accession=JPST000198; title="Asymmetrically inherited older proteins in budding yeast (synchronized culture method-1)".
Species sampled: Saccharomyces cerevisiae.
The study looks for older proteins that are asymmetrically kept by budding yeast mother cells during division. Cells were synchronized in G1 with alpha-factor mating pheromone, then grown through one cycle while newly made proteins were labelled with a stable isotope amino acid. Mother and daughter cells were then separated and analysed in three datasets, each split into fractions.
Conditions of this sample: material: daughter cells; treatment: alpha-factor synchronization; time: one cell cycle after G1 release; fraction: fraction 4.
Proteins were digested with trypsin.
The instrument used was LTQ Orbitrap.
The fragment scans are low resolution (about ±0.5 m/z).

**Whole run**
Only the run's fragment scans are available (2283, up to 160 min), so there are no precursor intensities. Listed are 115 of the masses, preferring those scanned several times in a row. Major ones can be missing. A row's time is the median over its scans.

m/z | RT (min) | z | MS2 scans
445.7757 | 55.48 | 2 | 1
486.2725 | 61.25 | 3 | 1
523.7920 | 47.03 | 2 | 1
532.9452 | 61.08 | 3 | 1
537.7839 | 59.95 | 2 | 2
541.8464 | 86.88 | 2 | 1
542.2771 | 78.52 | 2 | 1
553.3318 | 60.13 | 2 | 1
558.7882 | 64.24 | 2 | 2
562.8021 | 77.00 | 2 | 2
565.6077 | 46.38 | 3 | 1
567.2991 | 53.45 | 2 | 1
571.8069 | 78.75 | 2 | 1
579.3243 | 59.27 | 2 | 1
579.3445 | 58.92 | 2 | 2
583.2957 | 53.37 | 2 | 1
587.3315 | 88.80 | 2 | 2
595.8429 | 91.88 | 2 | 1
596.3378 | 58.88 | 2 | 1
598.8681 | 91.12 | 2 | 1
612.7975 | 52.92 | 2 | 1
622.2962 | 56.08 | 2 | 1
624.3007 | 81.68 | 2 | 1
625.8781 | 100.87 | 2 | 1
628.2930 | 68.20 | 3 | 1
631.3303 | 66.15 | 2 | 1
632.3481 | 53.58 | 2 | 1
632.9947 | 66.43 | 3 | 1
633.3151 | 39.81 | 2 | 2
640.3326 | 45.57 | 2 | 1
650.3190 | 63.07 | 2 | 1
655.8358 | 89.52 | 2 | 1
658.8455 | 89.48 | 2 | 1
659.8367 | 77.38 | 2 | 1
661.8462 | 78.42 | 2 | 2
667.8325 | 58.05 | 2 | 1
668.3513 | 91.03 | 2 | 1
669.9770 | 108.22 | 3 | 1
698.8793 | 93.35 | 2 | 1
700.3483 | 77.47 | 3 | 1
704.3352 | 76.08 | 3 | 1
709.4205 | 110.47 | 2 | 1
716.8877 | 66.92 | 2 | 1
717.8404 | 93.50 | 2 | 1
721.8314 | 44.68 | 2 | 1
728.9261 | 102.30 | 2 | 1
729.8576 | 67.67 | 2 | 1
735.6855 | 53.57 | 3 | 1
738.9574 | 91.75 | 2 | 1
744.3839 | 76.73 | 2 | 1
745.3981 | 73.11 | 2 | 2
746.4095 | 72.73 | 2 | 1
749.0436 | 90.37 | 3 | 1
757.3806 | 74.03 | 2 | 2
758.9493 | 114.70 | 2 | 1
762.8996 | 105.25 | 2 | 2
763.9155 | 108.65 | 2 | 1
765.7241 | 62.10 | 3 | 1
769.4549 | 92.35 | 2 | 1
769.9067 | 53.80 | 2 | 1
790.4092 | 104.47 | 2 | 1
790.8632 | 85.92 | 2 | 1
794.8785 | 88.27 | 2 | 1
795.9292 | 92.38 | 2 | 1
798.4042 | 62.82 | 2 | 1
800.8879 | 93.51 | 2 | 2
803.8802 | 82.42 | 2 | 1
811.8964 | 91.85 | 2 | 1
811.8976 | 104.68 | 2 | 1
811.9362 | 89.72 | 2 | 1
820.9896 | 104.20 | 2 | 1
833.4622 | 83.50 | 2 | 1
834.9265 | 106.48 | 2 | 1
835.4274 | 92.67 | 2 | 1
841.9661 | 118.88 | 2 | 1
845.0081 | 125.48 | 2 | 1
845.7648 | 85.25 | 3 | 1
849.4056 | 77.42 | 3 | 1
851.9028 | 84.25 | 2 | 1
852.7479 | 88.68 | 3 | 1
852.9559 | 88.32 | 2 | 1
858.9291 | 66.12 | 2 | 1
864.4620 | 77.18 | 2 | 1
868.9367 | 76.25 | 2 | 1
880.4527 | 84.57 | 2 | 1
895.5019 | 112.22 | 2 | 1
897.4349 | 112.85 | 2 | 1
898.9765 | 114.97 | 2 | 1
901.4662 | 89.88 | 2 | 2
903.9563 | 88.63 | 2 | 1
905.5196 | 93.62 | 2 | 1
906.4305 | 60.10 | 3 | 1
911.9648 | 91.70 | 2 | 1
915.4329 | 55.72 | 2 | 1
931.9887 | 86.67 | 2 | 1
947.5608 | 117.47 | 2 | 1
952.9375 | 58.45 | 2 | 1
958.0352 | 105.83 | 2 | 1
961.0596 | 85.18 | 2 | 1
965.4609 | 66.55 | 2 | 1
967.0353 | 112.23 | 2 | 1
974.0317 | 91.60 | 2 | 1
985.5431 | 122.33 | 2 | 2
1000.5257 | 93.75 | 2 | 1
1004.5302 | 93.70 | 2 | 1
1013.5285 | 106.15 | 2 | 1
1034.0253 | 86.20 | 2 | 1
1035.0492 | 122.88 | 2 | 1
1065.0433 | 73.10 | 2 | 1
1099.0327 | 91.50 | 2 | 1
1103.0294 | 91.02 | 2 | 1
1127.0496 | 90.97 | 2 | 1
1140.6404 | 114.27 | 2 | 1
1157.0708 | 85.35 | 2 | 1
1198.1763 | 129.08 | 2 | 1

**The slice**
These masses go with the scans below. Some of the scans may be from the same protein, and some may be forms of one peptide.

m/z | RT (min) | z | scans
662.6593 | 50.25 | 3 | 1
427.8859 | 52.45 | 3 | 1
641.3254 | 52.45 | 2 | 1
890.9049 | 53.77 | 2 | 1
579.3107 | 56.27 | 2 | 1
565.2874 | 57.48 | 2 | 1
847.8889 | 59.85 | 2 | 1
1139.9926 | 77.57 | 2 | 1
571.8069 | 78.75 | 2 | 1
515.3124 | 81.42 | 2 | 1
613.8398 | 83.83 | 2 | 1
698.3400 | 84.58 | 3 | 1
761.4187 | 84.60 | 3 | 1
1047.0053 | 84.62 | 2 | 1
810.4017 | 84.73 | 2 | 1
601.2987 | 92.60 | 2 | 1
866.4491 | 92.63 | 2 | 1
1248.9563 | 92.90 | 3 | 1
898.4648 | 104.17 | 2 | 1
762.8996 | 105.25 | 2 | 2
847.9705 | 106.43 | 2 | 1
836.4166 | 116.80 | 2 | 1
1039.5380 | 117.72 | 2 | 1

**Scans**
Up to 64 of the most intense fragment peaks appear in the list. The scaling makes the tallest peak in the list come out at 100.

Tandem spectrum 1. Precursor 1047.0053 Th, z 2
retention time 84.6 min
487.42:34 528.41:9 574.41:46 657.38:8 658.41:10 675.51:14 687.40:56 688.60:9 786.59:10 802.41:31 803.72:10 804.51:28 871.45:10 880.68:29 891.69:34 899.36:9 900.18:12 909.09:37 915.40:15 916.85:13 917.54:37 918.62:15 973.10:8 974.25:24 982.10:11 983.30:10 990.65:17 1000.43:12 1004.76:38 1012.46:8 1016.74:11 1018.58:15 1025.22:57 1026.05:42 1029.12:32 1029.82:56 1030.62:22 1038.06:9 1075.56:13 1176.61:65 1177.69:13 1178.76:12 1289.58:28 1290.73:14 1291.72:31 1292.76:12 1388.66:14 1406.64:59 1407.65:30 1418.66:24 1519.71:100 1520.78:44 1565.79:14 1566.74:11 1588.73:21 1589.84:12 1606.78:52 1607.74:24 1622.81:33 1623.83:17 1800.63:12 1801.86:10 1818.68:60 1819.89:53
Labelled peaks: 487.42 [y4]; 574.41 [y5 +S]; 687.40 [y6 +I]; 802.41 [y7 +D]; 915.40 [y8 +L]; 1075.56 [y9 +C(cam)]; 1176.61 [y10 +T]; 1289.58 [y11 +I]; 1418.66 [y12 +E]; 1565.79 [y13 +F]; 1622.81 [y14 +G]; 880.68 [y15^2 +H]; 909.09 [y16^2 +G]; 990.65 [y17^2 +Y]; 528.41 [b5]; 675.51 [b6 +F]; 804.51 [b7 +E]; 917.54 [b8 +I]; 1018.58 [b9 +T]; 1291.72 [b11 +C(cam)L]; 1406.64 [b12 +D]; 1519.71 [b13 +I]; 1606.78 [b14 +S]; 1818.68 [b16 +PD]; 974.25 [b17^2 +Q]; 657.38 [b6-H2O]; 786.59 [b7-H2O]; 899.36 [b8-H2O]; 1000.43 [b9-H2O]; 1388.66 [b12-H2O]; 1588.73 [b14-H2O]; 1038.06 [precursor-H2O^2]; 918.62 [b8 M+1]; 1177.69 [y10 M+1]; 1290.73 [y11 M+1]; 1292.76 [b11 M+1]; 1407.65 [b12 M+1]; 1520.78 [b13 M+1]; 1566.74 [y13 M+1]; 1589.84 [b14-H2O M+1]; 1607.74 [b14 M+1]; 1623.83 [y14 M+1]
Top candidate: LYGHGFEITC(cam)LDISPDQK - 99%

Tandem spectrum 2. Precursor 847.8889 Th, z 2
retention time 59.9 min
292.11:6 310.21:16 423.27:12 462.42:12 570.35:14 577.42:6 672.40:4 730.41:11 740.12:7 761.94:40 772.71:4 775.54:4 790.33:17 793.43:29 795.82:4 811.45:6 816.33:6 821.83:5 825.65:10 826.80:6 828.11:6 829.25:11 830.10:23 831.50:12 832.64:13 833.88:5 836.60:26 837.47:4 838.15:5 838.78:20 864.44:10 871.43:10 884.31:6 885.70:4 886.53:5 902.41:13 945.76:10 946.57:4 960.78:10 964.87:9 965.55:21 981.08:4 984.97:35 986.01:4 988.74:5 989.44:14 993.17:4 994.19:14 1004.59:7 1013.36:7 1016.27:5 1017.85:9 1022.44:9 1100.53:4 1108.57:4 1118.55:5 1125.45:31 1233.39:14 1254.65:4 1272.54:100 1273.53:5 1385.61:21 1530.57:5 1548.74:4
Labelled peaks: 462.42 [y4]; 577.42 [y5 +D]; 793.43 [y7 +SE]; 864.44 [y8 +A]; 965.55 [y9 +T]; 1125.45 [y10 +C(cam)]; 1272.54 [y11 +F]; 1385.61 [y12 +I]; 761.94 [y13^2 +H]; 790.33 [y14^2 +G]; 310.21 [b3 +DGH]; 423.27 [b4 +I]; 570.35 [b5 +F]; 730.41 [b6 +C(cam)]; 831.50 [b7 +T]; 902.41 [b8 +A]; 989.44 [b9 +S]; 1118.55 [b10 +E]; 1233.39 [b11 +D]; 1548.74 [b14 +TTI]; 775.54 [y7-H2O]; 1108.57 [y10-NH3]; 1254.65 [y11-H2O]; 292.11 [b3-H2O]; 884.31 [b8-H2O]; 1100.53 [b10-H2O]; 1530.57 [b14-H2O]; 838.78 [precursor-H2O^2]; 1273.53 [y11 M+1]
Top candidate: DGHIFC(cam)TASEDTTIK - 99%

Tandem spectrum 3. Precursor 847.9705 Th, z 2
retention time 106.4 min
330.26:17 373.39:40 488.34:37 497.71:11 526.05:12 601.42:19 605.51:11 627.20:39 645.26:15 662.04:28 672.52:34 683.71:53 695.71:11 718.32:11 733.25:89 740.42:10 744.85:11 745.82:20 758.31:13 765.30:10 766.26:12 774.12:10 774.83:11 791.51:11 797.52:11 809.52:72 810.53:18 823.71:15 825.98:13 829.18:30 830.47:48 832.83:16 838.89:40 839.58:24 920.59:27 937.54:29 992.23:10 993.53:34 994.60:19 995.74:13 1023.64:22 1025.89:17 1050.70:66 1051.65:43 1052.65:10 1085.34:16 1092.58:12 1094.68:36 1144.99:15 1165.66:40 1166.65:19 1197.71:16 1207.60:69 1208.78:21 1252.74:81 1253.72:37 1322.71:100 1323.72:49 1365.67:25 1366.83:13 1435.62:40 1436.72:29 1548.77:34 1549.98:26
Labelled peaks: 373.39 [y3 +ILK]; 488.34 [y4 +D]; 601.42 [y5 +I]; 672.52 [y6 +A]; 809.52 [y7 +H]; 937.54 [y8 +Q]; 1050.70 [y9 +L]; 526.05 [y9^2]; 1165.66 [y10 +D]; 1252.74 [y11 +S]; 1365.67 [y12 +L]; 683.71 [y12^2]; 733.25 [y13^2 +V]; 797.52 [y14^2 +E]; 330.26 [b3 +TEV]; 645.26 [b6 +LSD]; 758.31 [b7 +L]; 1023.64 [b9 +QH]; 1094.68 [b10 +A]; 1207.60 [b11 +I]; 1322.71 [b12 +D]; 662.04 [b12^2]; 1548.77 [b14 +IL]; 791.51 [y7-H2O]; 920.59 [y8-NH3]; 740.42 [b7-H2O]; 627.20 [y11^2 or b6-H2O]; 838.89 [precursor-H2O^2]; 810.53 [y7 M+1]; 1051.65 [y9 M+1]; 1166.65 [y10 M+1]; 1208.78 [b11 M+1]; 1253.72 [y11 M+1]; 1323.72 [b12 M+1]; 1366.83 [y12 M+1]
Top candidate: TEVLSDLQHAIDILK - 99%

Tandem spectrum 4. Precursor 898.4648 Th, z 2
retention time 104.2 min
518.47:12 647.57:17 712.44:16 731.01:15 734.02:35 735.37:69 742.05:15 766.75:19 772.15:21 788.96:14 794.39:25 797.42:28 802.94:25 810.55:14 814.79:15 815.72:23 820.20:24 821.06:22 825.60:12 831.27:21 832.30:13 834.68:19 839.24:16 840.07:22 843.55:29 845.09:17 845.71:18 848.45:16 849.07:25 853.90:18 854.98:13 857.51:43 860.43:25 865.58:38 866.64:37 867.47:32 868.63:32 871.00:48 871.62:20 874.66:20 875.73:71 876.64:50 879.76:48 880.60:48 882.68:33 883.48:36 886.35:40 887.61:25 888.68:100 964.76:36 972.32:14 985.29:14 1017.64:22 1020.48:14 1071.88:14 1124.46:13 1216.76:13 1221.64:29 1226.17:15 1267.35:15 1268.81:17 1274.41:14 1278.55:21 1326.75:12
Labelled peaks: 518.47 [y5]; 647.57 [y6 +E]; 794.39 [y7 +F]; 865.58 [y8 +A]; 964.76 [y9 +V]; 1221.64 [y12 +ASV]; 1278.55 [b12]; 848.45 [y8-NH3]
Top candidate: FANLEASVVAFEGSINK - 90%

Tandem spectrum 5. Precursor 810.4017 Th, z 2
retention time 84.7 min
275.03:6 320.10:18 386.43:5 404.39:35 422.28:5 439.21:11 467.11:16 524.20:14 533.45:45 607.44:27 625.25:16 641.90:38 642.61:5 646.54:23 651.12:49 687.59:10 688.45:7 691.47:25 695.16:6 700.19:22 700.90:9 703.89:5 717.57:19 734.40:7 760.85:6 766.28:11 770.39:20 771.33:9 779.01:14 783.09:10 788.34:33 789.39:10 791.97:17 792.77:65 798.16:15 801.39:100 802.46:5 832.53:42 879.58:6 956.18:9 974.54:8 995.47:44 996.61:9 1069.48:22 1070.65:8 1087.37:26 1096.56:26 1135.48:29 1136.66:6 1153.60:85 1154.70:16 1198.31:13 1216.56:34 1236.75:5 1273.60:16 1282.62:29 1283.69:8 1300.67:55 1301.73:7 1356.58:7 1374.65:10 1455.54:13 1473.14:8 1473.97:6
Labelled peaks: 404.39 [y4]; 533.45 [y5 +E]; 646.54 [y6 +I]; 717.57 [y7 +A]; 832.53 [y8 +D]; 995.47 [y9 +Y]; 1096.56 [y10 +T]; 1153.60 [y11 +G]; 1300.67 [y12 +F]; 651.12 [y12^2]; 320.10 [b3 +GYV]; 467.11 [b4 +F]; 524.20 [b5 +G]; 625.25 [b6 +T]; 788.34 [b7 +Y]; 974.54 [b9 +DA]; 1087.37 [b10 +I]; 1216.56 [b11 +E]; 1273.60 [b12 +G]; 1374.65 [b13 +T]; 386.43 [y4-H2O]; 1282.62 [y12-H2O]; 691.47 [y13-H2O^2]; 607.44 [b6-H2O]; 770.39 [b7-H2O]; 1069.48 [b10-H2O]; 1356.58 [b13-H2O]; 439.21 [a4]; 801.39 [precursor-H2O^2]; 771.33 [b7-H2O M+1]; 789.39 [b7 M+1]; 996.61 [y9 M+1]; 1070.65 [b10-H2O M+1]; 1154.70 [y11 M+1]; 1283.69 [y12-H2O M+1]; 1301.73 [y12 M+1]
Top candidate: GYVFGTYDAIEGTVK - 99%

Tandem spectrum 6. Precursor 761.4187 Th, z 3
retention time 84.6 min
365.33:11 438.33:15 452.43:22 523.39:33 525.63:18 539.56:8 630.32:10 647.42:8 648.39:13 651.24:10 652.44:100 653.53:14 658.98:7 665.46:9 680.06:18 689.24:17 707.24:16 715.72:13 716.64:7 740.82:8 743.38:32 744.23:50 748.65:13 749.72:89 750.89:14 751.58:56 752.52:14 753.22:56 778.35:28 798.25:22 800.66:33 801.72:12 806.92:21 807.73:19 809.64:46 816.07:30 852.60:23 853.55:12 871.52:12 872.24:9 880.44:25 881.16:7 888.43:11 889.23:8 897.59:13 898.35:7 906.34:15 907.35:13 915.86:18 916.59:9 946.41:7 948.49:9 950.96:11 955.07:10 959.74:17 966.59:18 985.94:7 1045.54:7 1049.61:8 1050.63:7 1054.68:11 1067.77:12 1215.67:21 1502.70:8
Labelled peaks: 365.33 [y3 +ALR(+6)]; 452.43 [y4 +S]; 523.39 [y5 +A]; 652.44 [y6 +E]; 751.58 [y7 +V]; 852.60 [y8 +T]; 966.59 [y9 +N]; 1067.77 [y10 +T]; 689.24 [y13^2 +PVI]; 897.59 [y17^2]; 955.07 [y18^2 +D]; 1215.67 [b12]; 658.98 [b13^2 +T]; 816.07 [b16^2 +NTV]; 880.44 [b17^2 +E]; 959.74 [b19^2 +AS]; 948.49 [y9-H2O]; 1049.61 [y10-H2O]; 680.06 [y13-H2O^2]; 871.52 [b17-H2O^2]; 985.94 [b20-H2O^2]; 653.53 [y6 M+1]; 752.52 [y7 M+1]; 853.55 [y8 M+1]
Top candidate: SGNDDGLIK(+6)PVITNTVEASALR(+6) - 99%

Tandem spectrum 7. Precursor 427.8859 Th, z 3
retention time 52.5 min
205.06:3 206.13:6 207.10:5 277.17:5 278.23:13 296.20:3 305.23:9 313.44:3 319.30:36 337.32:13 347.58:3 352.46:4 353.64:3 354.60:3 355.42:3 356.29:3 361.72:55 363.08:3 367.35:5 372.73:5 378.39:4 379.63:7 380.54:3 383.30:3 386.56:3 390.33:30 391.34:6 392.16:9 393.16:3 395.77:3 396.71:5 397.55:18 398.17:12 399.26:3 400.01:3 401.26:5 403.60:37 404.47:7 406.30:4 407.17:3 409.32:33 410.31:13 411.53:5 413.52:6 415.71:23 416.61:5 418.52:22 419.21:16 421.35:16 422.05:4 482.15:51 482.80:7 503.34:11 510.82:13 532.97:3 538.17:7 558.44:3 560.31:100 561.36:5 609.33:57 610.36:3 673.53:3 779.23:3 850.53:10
Labelled peaks: 319.30 [y3 +GDK]; 503.34 [y5 +AL]; 560.31 [y6 +G]; 673.53 [y7 +L]; 337.32 [y7^2]; 409.32 [b4]; 609.33 [b6 +EA]; 305.23 [b6^2]; 361.72 [b7^2 +L]; 390.33 [b8^2 +G]; 850.53 [b9 +A]; 482.15 [b10^2 +L]; 510.82 [b11^2 +G]; 410.31 [b4 M+1]; 561.36 [y6 M+1]; 610.36 [b6 M+1]
Top candidate: HEAAEALGALGDK - 99%

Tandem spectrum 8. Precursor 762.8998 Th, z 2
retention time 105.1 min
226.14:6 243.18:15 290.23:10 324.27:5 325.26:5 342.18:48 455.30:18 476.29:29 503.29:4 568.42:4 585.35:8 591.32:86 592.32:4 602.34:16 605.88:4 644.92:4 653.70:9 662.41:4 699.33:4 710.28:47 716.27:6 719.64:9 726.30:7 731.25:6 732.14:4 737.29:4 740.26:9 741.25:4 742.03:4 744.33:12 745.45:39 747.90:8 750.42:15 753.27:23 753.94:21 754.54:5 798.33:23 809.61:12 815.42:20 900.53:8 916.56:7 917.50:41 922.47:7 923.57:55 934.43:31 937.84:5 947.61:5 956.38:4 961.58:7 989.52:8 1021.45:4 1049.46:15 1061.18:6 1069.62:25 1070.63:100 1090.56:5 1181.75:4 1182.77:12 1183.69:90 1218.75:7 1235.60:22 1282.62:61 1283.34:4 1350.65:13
Labelled peaks: 710.28 [y5]; 809.61 [y6 +V]; 923.57 [y7 +N]; 1070.63 [y8 +F]; 1183.69 [y9 +I]; 1282.62 [y10 +V]; 243.18 [b2 +NQ]; 342.18 [b3 +V]; 455.30 [b4 +I]; 602.34 [b5 +F]; 716.27 [b6 +N]; 815.42 [b7 +V]; 226.14 [b2-NH3]; 324.27 [b3-H2O]; 325.26 [b3-NH3]; 585.35 [b5-NH3]; 699.33 [b6-NH3]; 798.33 [b7-NH3]; 900.53 [a8]; 753.94 [precursor-H2O^2]
Top candidate: NQVIFNVLDWDR(+6) - 99%

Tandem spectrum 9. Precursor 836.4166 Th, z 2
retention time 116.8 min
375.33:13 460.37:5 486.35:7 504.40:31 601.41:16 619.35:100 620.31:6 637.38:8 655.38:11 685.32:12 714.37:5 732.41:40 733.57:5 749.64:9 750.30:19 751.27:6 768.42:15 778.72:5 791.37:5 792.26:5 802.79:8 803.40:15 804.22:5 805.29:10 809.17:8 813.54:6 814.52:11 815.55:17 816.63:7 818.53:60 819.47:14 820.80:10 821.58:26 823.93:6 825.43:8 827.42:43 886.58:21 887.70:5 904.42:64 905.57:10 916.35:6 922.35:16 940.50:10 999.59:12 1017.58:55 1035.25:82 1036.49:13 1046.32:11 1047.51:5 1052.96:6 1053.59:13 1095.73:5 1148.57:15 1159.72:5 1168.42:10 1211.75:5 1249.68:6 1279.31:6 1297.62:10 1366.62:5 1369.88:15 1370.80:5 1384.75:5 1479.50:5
Labelled peaks: 375.33 [y3 +SLR]; 504.40 [y4 +E]; 619.35 [y5 +D]; 732.41 [y6 +I]; 904.42 [y8 +AT]; 1017.58 [y9 +L]; 1148.57 [y10 +M]; 1249.68 [y11 +T]; 749.64 [y13^2 +FT]; 655.38 [b6]; 768.42 [b7 +L]; 940.50 [b9 +AT]; 1053.59 [b10 +I]; 1297.62 [b12 +DE]; 1384.75 [b13 +S]; 486.35 [y4-H2O]; 601.41 [y5-H2O]; 714.37 [y6-H2O]; 815.55 [y7-H2O]; 886.58 [y8-H2O]; 999.59 [y9-H2O]; 637.38 [b6-H2O]; 750.30 [b7-H2O]; 1366.62 [b13-H2O]; 827.42 [precursor-H2O^2]; 620.31 [y5 M+1]; 733.57 [y6 M+1]; 751.27 [b7-H2O M+1]; 816.63 [y7-H2O M+1]; 887.70 [y8-H2O M+1]; 905.57 [y8 M+1]
Top candidate: SSFTTMLATIDESLR - 99%

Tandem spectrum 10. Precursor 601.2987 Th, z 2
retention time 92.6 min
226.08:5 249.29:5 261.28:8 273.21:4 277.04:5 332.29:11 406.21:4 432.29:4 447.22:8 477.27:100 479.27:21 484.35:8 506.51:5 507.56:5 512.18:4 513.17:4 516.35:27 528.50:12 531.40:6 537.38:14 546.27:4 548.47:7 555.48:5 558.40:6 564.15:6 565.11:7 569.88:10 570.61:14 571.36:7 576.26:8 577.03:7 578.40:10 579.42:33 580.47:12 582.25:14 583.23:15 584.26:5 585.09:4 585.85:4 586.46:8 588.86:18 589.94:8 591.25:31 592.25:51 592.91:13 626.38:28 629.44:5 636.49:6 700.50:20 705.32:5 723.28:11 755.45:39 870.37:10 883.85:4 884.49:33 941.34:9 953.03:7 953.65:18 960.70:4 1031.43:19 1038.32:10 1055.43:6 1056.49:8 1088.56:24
Labelled peaks: 261.28 [y2 +NK]; 332.29 [y3 +A]; 479.27 [y4 +F]; 626.38 [y5 +F]; 755.45 [y6 +E]; 884.49 [y7 +E]; 1031.43 [y8 +F]; 516.35 [y8^2]; 1088.56 [y9 +G]; 447.22 [b4]; 576.26 [b5 +E]; 723.28 [b6 +F]; 870.37 [b7 +F]; 941.34 [b8 +A]; 1055.43 [b9 +N]; 558.40 [b5-H2O]; 705.32 [b6-H2O]; 592.25 [precursor-H2O^2]
Top candidate: IGFEEFFANK - 99%

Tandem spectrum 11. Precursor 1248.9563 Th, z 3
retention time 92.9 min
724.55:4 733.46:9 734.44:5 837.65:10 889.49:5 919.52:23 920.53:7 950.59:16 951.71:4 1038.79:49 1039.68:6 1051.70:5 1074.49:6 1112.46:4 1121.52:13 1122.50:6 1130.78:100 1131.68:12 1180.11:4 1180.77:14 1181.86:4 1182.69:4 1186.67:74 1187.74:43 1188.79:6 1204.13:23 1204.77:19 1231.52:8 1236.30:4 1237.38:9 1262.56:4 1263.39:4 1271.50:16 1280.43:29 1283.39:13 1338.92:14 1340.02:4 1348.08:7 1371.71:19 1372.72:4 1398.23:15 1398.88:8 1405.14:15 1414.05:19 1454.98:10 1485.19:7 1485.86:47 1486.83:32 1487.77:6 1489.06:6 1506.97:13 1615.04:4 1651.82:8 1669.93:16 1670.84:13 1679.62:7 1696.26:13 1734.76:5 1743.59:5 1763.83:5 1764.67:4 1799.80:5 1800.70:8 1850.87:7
Labelled peaks: 733.46 [y6]; 919.52 [y7 +W]; 1186.67 [y10 +PGI]; 1371.71 [y12 +NA]; 1763.83 [y16]; 1850.87 [y17 +S]; 1038.79 [y19^2 +PQ]; 1130.78 [y21^2 +PS]; 1204.13 [y22^2 +F]; 1283.39 [y24^2 +GT]; 1398.23 [y26^2 +TE]; 1454.98 [y27^2 +I]; 724.55 [b7]; 837.65 [b8 +I]; 950.59 [b9 +I]; 1051.70 [b10 +T]; 1180.77 [b11 +E]; 1485.86 [b14 +GTF]; 1669.93 [b16 +PS]; 1280.43 [b25^2]; 1414.05 [b28^2 +PGI]; 1506.97 [b29^2 +W]; 1615.04 [b31^2 +SE]; 1679.62 [b32^2 +E]; 1743.59 [b33^2 +Q]; 1338.92 [b13 or y25-H2O^2]; 734.44 [y6 M+1]; 920.53 [y7 M+1]; 951.71 [b9 M+1]; 1181.86 [b11 M+1]; 1372.72 [y12 M+1]; 1670.84 [b16 M+1]; 1764.67 [y16 M+1]
Top candidate: AQRPGTLIITEGTFPSPQSGGYDNAPGIWSEEQIK - 99%

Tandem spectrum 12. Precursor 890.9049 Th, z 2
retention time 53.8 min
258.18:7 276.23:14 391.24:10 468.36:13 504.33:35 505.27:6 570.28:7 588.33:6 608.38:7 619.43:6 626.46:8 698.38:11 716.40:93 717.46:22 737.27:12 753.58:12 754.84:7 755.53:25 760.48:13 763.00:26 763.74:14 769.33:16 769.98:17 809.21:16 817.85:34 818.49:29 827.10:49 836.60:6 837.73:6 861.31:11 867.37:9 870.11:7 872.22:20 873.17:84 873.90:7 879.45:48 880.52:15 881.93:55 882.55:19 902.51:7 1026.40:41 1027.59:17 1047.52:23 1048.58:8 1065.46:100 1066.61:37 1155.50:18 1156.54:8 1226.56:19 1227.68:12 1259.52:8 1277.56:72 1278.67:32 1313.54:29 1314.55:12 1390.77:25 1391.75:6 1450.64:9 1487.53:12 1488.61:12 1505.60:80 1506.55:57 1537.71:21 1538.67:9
Labelled peaks: 276.23 [y2 +EK]; 391.24 [y3 +D]; 504.33 [y4 +I]; 619.43 [y5 +D]; 716.40 [y6 +P]; 879.45 [y7 +Y]; 1026.40 [y8 +F]; 1155.50 [y9 +E]; 1226.56 [y10 +A]; 1313.54 [y11 +S]; 1450.64 [y12 +H]; 1537.71 [y13 +S]; 769.33 [y13^2]; 827.10 [y14^2 +D]; 468.36 [b4]; 626.46 [b6 +SA]; 902.51 [b8 +EF]; 1065.46 [b9 +Y]; 1277.56 [b11 +PD]; 1390.77 [b12 +I]; 1505.60 [b13 +D]; 753.58 [b13^2]; 258.18 [y2-H2O]; 698.38 [y6-H2O]; 760.48 [y13-H2O^2]; 608.38 [b6-H2O]; 737.27 [b7-H2O]; 1047.52 [b9-H2O]; 1259.52 [b11-H2O]; 1488.61 [b13-NH3]; 817.85 [b14^2 or y14-H2O^2]; 881.93 [precursor-H2O^2]; 505.27 [y4 M+1]; 717.46 [y6 M+1]; 880.52 [y7 M+1]; 1027.59 [y8 M+1]; 1066.61 [b9 M+1]; 1156.54 [y9 M+1]; 1227.68 [y10 M+1]; 1278.67 [b11 M+1]; 1314.55 [y11 M+1]; 1391.75 [b12 M+1]; 1506.55 [b13 M+1]; 1538.67 [y13 M+1]
Top candidate: KDSHSAEFYPDIDEK - 99%

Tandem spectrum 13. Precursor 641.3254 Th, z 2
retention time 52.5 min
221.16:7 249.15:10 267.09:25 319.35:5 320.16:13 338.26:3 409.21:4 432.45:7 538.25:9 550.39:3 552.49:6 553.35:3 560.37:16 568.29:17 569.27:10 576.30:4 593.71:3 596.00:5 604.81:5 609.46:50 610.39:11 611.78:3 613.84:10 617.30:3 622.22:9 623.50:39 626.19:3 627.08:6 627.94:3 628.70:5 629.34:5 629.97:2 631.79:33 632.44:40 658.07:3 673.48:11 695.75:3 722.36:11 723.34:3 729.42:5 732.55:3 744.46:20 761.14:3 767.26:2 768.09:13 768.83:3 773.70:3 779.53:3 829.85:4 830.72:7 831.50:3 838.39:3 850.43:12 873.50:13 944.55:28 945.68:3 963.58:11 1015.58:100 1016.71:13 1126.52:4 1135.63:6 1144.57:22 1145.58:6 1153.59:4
Same neutral mass as scan 7, at another charge and at about the same time. Shared peaks include scan 7's b4, b6, b9, y6 and y7.
Labelled peaks: 560.37 [y6]; 673.48 [y7 +L]; 744.46 [y8 +A]; 873.50 [y9 +E]; 944.55 [y10 +A]; 1015.58 [y11 +A]; 1144.57 [y12 +E]; 267.09 [b2 +HE]; 338.26 [b3 +A]; 409.21 [b4 +A]; 538.25 [b5 +E]; 609.46 [b6 +A]; 722.36 [b7 +L]; 779.53 [b8 +G]; 850.43 [b9 +A]; 963.58 [b10 +L]; 1135.63 [b12 +GD]; 568.29 [b12^2]; 1126.52 [y12-H2O]; 249.15 [b2-H2O]; 320.16 [b3-H2O]; 632.44 [precursor-H2O^2]; 610.39 [b6 M+1]; 723.34 [b7 M+1]; 945.68 [y10 M+1]; 1016.71 [y11 M+1]; 1145.58 [y12 M+1]
Top candidate: HEAAEALGALGDK - 99%

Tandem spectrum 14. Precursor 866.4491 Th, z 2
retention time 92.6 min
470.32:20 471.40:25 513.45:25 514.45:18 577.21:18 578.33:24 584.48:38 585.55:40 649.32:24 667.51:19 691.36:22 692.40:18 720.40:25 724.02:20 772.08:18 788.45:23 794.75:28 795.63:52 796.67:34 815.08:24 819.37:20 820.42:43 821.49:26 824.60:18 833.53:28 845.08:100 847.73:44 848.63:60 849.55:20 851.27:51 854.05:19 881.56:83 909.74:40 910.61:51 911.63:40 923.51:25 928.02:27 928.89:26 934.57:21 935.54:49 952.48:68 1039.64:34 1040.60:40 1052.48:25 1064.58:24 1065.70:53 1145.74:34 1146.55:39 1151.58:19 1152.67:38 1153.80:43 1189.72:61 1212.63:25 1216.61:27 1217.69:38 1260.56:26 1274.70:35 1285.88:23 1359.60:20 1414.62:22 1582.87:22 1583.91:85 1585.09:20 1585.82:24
Labelled peaks: nothing assigned
Top candidate: no reliable match

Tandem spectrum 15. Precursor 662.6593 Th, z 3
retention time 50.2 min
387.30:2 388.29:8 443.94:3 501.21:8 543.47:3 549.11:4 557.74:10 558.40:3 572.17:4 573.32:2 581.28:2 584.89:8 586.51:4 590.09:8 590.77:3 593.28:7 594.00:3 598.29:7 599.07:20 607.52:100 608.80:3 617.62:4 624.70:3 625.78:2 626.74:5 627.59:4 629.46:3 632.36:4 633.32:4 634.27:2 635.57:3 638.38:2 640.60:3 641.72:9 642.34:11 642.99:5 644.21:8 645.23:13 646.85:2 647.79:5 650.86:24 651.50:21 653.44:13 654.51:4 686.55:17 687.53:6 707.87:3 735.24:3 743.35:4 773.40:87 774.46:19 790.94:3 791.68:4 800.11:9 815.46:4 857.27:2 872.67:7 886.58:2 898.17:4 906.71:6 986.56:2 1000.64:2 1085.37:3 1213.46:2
Labelled peaks: 388.29 [y3 +NVR]; 629.46 [y5 +QI]; 686.55 [y6 +G]; 773.40 [y7 +S]; 872.67 [y8 +V]; 986.56 [y9 +N]; 586.51 [y11^2 +AN]; 815.46 [b7]; 886.58 [b8 +A]; 1000.64 [b9 +N]; 557.74 [b10^2 +N]; 607.52 [b11^2 +V]; 800.11 [b15^2]; 906.71 [b17^2 +NV]; 501.21 [y4 or b9^2]; 641.72 [y12-H2O^2 or b12-H2O^2]; 774.46 [y7 M+1]
Top candidate: KEDAQDQANNVSGQINVR - 99%

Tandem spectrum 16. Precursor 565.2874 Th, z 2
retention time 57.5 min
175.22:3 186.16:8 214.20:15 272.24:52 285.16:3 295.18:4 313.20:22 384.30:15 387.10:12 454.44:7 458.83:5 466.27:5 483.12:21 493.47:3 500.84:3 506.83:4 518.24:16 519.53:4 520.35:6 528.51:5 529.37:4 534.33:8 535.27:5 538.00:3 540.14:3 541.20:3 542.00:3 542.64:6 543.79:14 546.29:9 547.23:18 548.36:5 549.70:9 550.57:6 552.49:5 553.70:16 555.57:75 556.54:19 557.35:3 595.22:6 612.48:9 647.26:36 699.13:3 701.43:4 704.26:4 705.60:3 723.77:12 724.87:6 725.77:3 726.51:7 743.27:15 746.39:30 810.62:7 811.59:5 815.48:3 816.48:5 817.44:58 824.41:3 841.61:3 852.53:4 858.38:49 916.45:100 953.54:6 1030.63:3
Labelled peaks: 175.22 [y1 +R]; 272.24 [y2 +P]; 387.10 [y3 +D]; 518.24 [y4 +M]; 647.26 [y5 +E]; 746.39 [y6 +V]; 817.44 [y7 +A]; 916.45 [y8 +V]; 458.83 [y8^2]; 214.20 [b2 +NV]; 313.20 [b3 +V]; 384.30 [b4 +A]; 483.12 [b5 +V]; 612.48 [b6 +E]; 743.27 [b7 +M]; 858.38 [b8 +D]; 295.18 [b3-H2O]; 466.27 [b5-NH3]; 595.22 [b6-NH3]; 186.16 [a2]; 285.16 [a3]
Top candidate: NVVAVEMDPR - 99%

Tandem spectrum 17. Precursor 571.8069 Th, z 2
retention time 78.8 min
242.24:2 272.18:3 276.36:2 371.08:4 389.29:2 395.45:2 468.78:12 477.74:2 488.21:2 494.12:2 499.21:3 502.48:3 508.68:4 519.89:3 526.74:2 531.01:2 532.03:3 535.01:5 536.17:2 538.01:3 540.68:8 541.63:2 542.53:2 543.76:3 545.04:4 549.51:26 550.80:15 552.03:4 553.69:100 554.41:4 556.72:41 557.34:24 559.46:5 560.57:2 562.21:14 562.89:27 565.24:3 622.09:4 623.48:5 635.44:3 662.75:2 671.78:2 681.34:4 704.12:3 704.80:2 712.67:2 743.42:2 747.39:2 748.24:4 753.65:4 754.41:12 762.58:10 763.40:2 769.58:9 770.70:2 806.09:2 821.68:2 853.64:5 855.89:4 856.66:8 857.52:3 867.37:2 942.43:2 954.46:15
Labelled peaks: 623.48 [y5]; 754.41 [y6 +M]; 853.64 [y7 +V]; 954.46 [y8 +T]; 389.29 [b4]; 635.44 [b6 +MD]; 468.78 [y8-H2O^2]; 272.18 [b3-H2O]; 562.89 [precursor-H2O^2]
Top candidate: STTVMDILEK(+6) - 99%

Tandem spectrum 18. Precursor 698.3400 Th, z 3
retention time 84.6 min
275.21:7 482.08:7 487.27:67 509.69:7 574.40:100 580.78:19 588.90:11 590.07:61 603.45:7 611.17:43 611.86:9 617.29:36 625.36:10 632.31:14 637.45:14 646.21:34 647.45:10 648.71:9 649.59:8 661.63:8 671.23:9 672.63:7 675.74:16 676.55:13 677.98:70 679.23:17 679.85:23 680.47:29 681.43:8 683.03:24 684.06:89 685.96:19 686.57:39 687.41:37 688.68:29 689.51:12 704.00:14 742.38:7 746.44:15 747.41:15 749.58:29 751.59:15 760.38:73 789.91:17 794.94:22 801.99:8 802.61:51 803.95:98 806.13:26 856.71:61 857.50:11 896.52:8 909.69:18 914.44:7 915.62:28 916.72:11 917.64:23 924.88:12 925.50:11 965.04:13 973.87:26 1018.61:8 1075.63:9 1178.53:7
The same neutral mass as scan 1, in a different charge state and at about the same time. The peaks in common include that scan's b8, b9, y4, y5, y7, y8 and y9.
Labelled peaks: 275.21 [y2 +QK]; 487.27 [y4 +PD]; 574.40 [y5 +S]; 802.61 [y7 +DI]; 915.62 [y8 +L]; 1075.63 [y9 +C(cam)]; 588.90 [y10^2 +T]; 917.64 [b8]; 1018.61 [b9 +T]; 509.69 [b9^2]; 1178.53 [b10 +C(cam)]; 590.07 [b10^2]; 704.00 [b12^2 +LD]; 760.38 [b13^2 +I]; 803.95 [b14^2 +S]; 751.59 [b13-H2O^2]; 794.94 [b14-H2O^2]; 965.04 [b17-H2O^2]; 916.72 [y8 M+1]
Top candidate: LYGHGFEITC(cam)LDISPDQK - 99%

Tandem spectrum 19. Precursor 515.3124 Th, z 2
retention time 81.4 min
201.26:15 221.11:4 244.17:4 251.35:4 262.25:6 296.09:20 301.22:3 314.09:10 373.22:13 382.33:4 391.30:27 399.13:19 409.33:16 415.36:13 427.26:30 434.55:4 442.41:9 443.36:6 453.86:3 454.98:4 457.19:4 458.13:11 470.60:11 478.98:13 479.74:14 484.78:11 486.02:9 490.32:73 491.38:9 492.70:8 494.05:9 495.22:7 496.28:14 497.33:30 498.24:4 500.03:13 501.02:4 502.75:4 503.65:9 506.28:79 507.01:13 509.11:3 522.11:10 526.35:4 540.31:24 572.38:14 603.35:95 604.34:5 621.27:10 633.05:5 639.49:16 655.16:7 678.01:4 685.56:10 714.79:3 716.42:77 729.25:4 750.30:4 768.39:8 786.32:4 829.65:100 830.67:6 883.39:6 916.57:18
Labelled peaks: 262.25 [y2 +DK]; 391.30 [y3 +E]; 490.32 [y4 +V]; 603.35 [y5 +L]; 716.42 [y6 +L]; 829.65 [y7 +L]; 415.36 [y7^2]; 916.57 [y8 +S]; 201.26 [b2 +LS]; 314.09 [b3 +L]; 427.26 [b4 +L]; 540.31 [b5 +L]; 639.49 [b6 +V]; 768.39 [b7 +E]; 883.39 [b8 +D]; 244.17 [y2-H2O]; 373.22 [y3-H2O]; 296.09 [b3-H2O]; 409.33 [b4-H2O]; 506.28 [precursor-H2O^2]; 491.38 [y4 M+1]; 604.34 [y5 M+1]; 830.67 [y7 M+1]
Top candidate: LSLLLVEDK - 99%

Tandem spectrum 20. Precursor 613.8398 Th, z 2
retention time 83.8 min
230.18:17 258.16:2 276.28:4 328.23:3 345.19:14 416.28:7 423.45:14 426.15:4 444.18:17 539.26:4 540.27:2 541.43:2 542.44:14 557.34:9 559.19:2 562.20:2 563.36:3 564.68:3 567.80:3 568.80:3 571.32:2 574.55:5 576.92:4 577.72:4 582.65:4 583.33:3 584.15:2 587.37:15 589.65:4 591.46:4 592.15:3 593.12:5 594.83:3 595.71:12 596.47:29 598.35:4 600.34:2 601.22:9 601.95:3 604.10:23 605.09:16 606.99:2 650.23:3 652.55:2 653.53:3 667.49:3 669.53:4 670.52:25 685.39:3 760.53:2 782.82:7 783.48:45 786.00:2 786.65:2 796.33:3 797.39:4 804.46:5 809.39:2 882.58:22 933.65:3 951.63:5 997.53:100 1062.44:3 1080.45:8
Labelled peaks: 542.44 [y4]; 670.52 [y5 +Q]; 783.48 [y6 +I]; 882.58 [y7 +V]; 997.53 [y8 +D]; 563.36 [y9^2 +Q]; 230.18 [b2 +TQ]; 345.19 [b3 +D]; 444.18 [b4 +V]; 557.34 [b5 +I]; 685.39 [b6 +Q]; 328.23 [b3-NH3]; 426.15 [b4-H2O]; 539.26 [b5-H2O]; 416.28 [a4]
Top candidate: TQDVIQLFEK(+6) - 99%

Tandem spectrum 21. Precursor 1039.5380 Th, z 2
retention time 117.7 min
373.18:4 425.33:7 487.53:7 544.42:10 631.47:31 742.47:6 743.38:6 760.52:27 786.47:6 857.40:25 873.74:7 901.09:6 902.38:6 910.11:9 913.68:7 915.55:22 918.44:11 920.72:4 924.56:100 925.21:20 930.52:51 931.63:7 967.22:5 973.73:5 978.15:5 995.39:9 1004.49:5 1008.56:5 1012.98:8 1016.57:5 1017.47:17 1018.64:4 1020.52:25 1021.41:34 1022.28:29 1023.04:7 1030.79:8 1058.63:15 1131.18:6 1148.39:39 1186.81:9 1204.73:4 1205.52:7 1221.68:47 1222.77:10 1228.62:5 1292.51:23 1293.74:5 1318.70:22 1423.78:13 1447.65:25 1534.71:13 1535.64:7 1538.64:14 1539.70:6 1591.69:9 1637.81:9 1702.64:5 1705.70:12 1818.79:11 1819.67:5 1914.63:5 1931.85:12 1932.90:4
Labelled peaks: 373.18 [y3 +LLK]; 487.53 [y4 +N]; 544.42 [y5 +G]; 631.47 [y6 +S]; 760.52 [y7 +E]; 873.74 [y8 +L]; 930.52 [y9 +G]; 1058.63 [y10 +Q]; 1221.68 [y11 +Y]; 1292.51 [y12 +A]; 1423.78 [y13 +M]; 1538.64 [y14 +D]; 1637.81 [y15 +V]; 924.56 [y17^2 +PI]; 786.47 [b7]; 857.40 [b8 +A]; 1020.52 [b9 +Y]; 1148.39 [b10 +Q]; 1205.52 [b11 +G]; 1318.70 [b12 +L]; 1447.65 [b13 +E]; 1534.71 [b14 +S]; 1591.69 [b15 +G]; 1705.70 [b16 +N]; 1818.79 [b17 +L]; 1931.85 [b18 +L]; 742.47 [y7-H2O]; 913.68 [y9-NH3]; 1204.73 [y11-NH3]; 915.55 [y17-H2O^2]; 1030.79 [precursor-H2O^2]; 931.63 [y9 M+1]; 1222.77 [y11 M+1]; 1535.64 [b14 M+1]; 1539.70 [y14 M+1]; 1819.67 [b17 M+1]; 1932.90 [b18 M+1]
Top candidate: MVPIVDMAYQGLESGNLLK - 99%

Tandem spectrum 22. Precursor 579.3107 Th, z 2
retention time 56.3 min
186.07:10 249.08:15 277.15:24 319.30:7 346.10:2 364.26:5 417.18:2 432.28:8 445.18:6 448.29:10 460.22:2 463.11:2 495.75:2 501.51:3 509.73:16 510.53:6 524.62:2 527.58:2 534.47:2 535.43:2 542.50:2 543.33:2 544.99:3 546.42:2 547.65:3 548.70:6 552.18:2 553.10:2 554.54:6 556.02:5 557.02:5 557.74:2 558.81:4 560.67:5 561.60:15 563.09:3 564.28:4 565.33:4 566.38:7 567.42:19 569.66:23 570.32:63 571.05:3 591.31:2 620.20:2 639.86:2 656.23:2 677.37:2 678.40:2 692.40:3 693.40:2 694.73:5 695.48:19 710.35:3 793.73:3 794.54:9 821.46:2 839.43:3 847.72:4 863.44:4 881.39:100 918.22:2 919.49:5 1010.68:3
Labelled peaks: 567.42 [y5]; 695.48 [y6 +Q]; 794.54 [y7 +V]; 881.39 [y8 +S]; 1010.68 [y9 +E]; 277.15 [b2 +FE]; 364.26 [b3 +S]; 591.31 [b5 +VQ]; 432.28 [y8-H2O^2]; 445.18 [b4-H2O]; 249.08 [a2]; 570.32 [precursor-H2O^2]
Top candidate: FESVQLETAK(+6) - 99%

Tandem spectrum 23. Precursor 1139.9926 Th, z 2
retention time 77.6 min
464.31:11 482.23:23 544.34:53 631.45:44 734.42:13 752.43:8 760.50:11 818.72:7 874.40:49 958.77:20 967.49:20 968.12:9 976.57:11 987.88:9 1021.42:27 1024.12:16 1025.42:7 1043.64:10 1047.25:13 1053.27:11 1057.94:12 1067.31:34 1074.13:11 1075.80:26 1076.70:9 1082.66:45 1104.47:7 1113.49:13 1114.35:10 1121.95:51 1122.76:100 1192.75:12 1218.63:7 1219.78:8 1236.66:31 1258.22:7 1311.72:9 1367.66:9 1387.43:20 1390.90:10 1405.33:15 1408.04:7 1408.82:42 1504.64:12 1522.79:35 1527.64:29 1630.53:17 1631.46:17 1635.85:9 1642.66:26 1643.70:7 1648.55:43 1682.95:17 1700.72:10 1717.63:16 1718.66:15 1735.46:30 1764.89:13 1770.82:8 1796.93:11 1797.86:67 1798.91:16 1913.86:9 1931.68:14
Labelled peaks: 544.34 [y5]; 631.45 [y6 +S]; 760.50 [y7 +E]; 874.40 [y8 +N]; 1021.42 [y9 +F]; 1122.76 [y10 +T]; 1236.66 [y11 +N]; 1367.66 [y12 +M]; 1527.64 [y13 +C(cam)]; 1642.66 [y14 +D]; 1770.82 [y15 +Q]; 967.49 [y16^2 +Y]; 1024.12 [y17^2 +I]; 752.43 [b6]; 1258.22 [b10]; 1405.33 [b11 +F]; 1648.55 [b13 +NE]; 1735.46 [b14 +S]; 1931.68 [b16 +PV]; 1104.47 [y10-H2O]; 1218.63 [y11-H2O]; 734.42 [b6-H2O]; 1025.42 [b8-H2O]; 1387.43 [b11-H2O]; 1630.53 [b13-H2O]; 1717.63 [b14-H2O]; 1913.86 [b16-H2O]; 1631.46 [b13-H2O M+1]; 1643.70 [y14 M+1]
Top candidate: MTIYQDC(cam)MNTFNESPVNSK - 99%

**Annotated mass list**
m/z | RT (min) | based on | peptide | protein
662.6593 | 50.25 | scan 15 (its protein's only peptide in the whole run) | KEDAQDQANNVSGQINVR | SIS2 (rests on one peptide)
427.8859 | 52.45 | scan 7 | HEAAEALGALGDK | LIA1
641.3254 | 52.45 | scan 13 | HEAAEALGALGDK | LIA1
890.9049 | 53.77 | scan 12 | KDSHSAEFYPDIDEK | URA7
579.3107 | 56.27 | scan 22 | FESVQLETAK(+6) | SEC21
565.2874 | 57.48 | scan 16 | NVVAVEMDPR | DIM1
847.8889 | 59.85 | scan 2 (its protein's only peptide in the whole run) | DGHIFC(cam)TASEDTTIK | RTT10 (rests on one peptide)
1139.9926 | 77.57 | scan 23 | MTIYQDC(cam)MNTFNESPVNSK | SEC21
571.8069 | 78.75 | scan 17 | STTVMDILEK(+6) | DIM1
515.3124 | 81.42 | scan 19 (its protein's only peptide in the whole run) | LSLLLVEDK | SKI6 (rests on one peptide)
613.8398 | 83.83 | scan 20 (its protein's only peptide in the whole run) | TQDVIQLFEK(+6) | SHE10 (rests on one peptide)
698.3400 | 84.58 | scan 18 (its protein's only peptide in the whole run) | LYGHGFEITC(cam)LDISPDQK | ELP2 (rests on one peptide)
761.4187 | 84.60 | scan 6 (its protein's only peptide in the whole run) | SGNDDGLIK(+6)PVITNTVEASALR(+6) | ROK1 (rests on one peptide)
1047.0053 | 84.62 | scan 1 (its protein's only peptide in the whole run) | LYGHGFEITC(cam)LDISPDQK | ELP2 (rests on one peptide)
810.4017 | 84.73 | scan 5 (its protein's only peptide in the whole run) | GYVFGTYDAIEGTVK | OSH6 (rests on one peptide)
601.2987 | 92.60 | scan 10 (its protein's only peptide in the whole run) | IGFEEFFANK | ATG1 (rests on one peptide)
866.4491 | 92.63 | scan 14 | no label | -
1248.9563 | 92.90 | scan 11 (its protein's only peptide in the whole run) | AQRPGTLIITEGTFPSPQSGGYDNAPGIWSEEQIK | OYE2 (rests on one peptide)
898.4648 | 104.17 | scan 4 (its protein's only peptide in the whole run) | FANLEASVVAFEGSINK | SRP102 (rests on one peptide)
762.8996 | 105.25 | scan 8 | NQVIFNVLDWDR(+6) | TCB3
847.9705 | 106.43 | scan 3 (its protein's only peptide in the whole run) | TEVLSDLQHAIDILK | BRE1 (rests on one peptide)
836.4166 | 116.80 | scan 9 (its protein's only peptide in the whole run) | SSFTTMLATIDESLR | COG3 (rests on one peptide)
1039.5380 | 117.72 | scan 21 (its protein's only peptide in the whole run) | MVPIVDMAYQGLESGNLLK | AAT1 (rests on one peptide)

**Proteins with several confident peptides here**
- Scans 16 and 17: 2 peptides of Dimethyladenosine transferase (DIM1, P41819). These scans cover residues 80-89 and 244-253 of its 318 residues.
- Scans 22 and 23: 2 peptides of Coatomer subunit gamma (SEC21, P32074). These scans cover residues 21-39 and 276-285 of its 935 residues.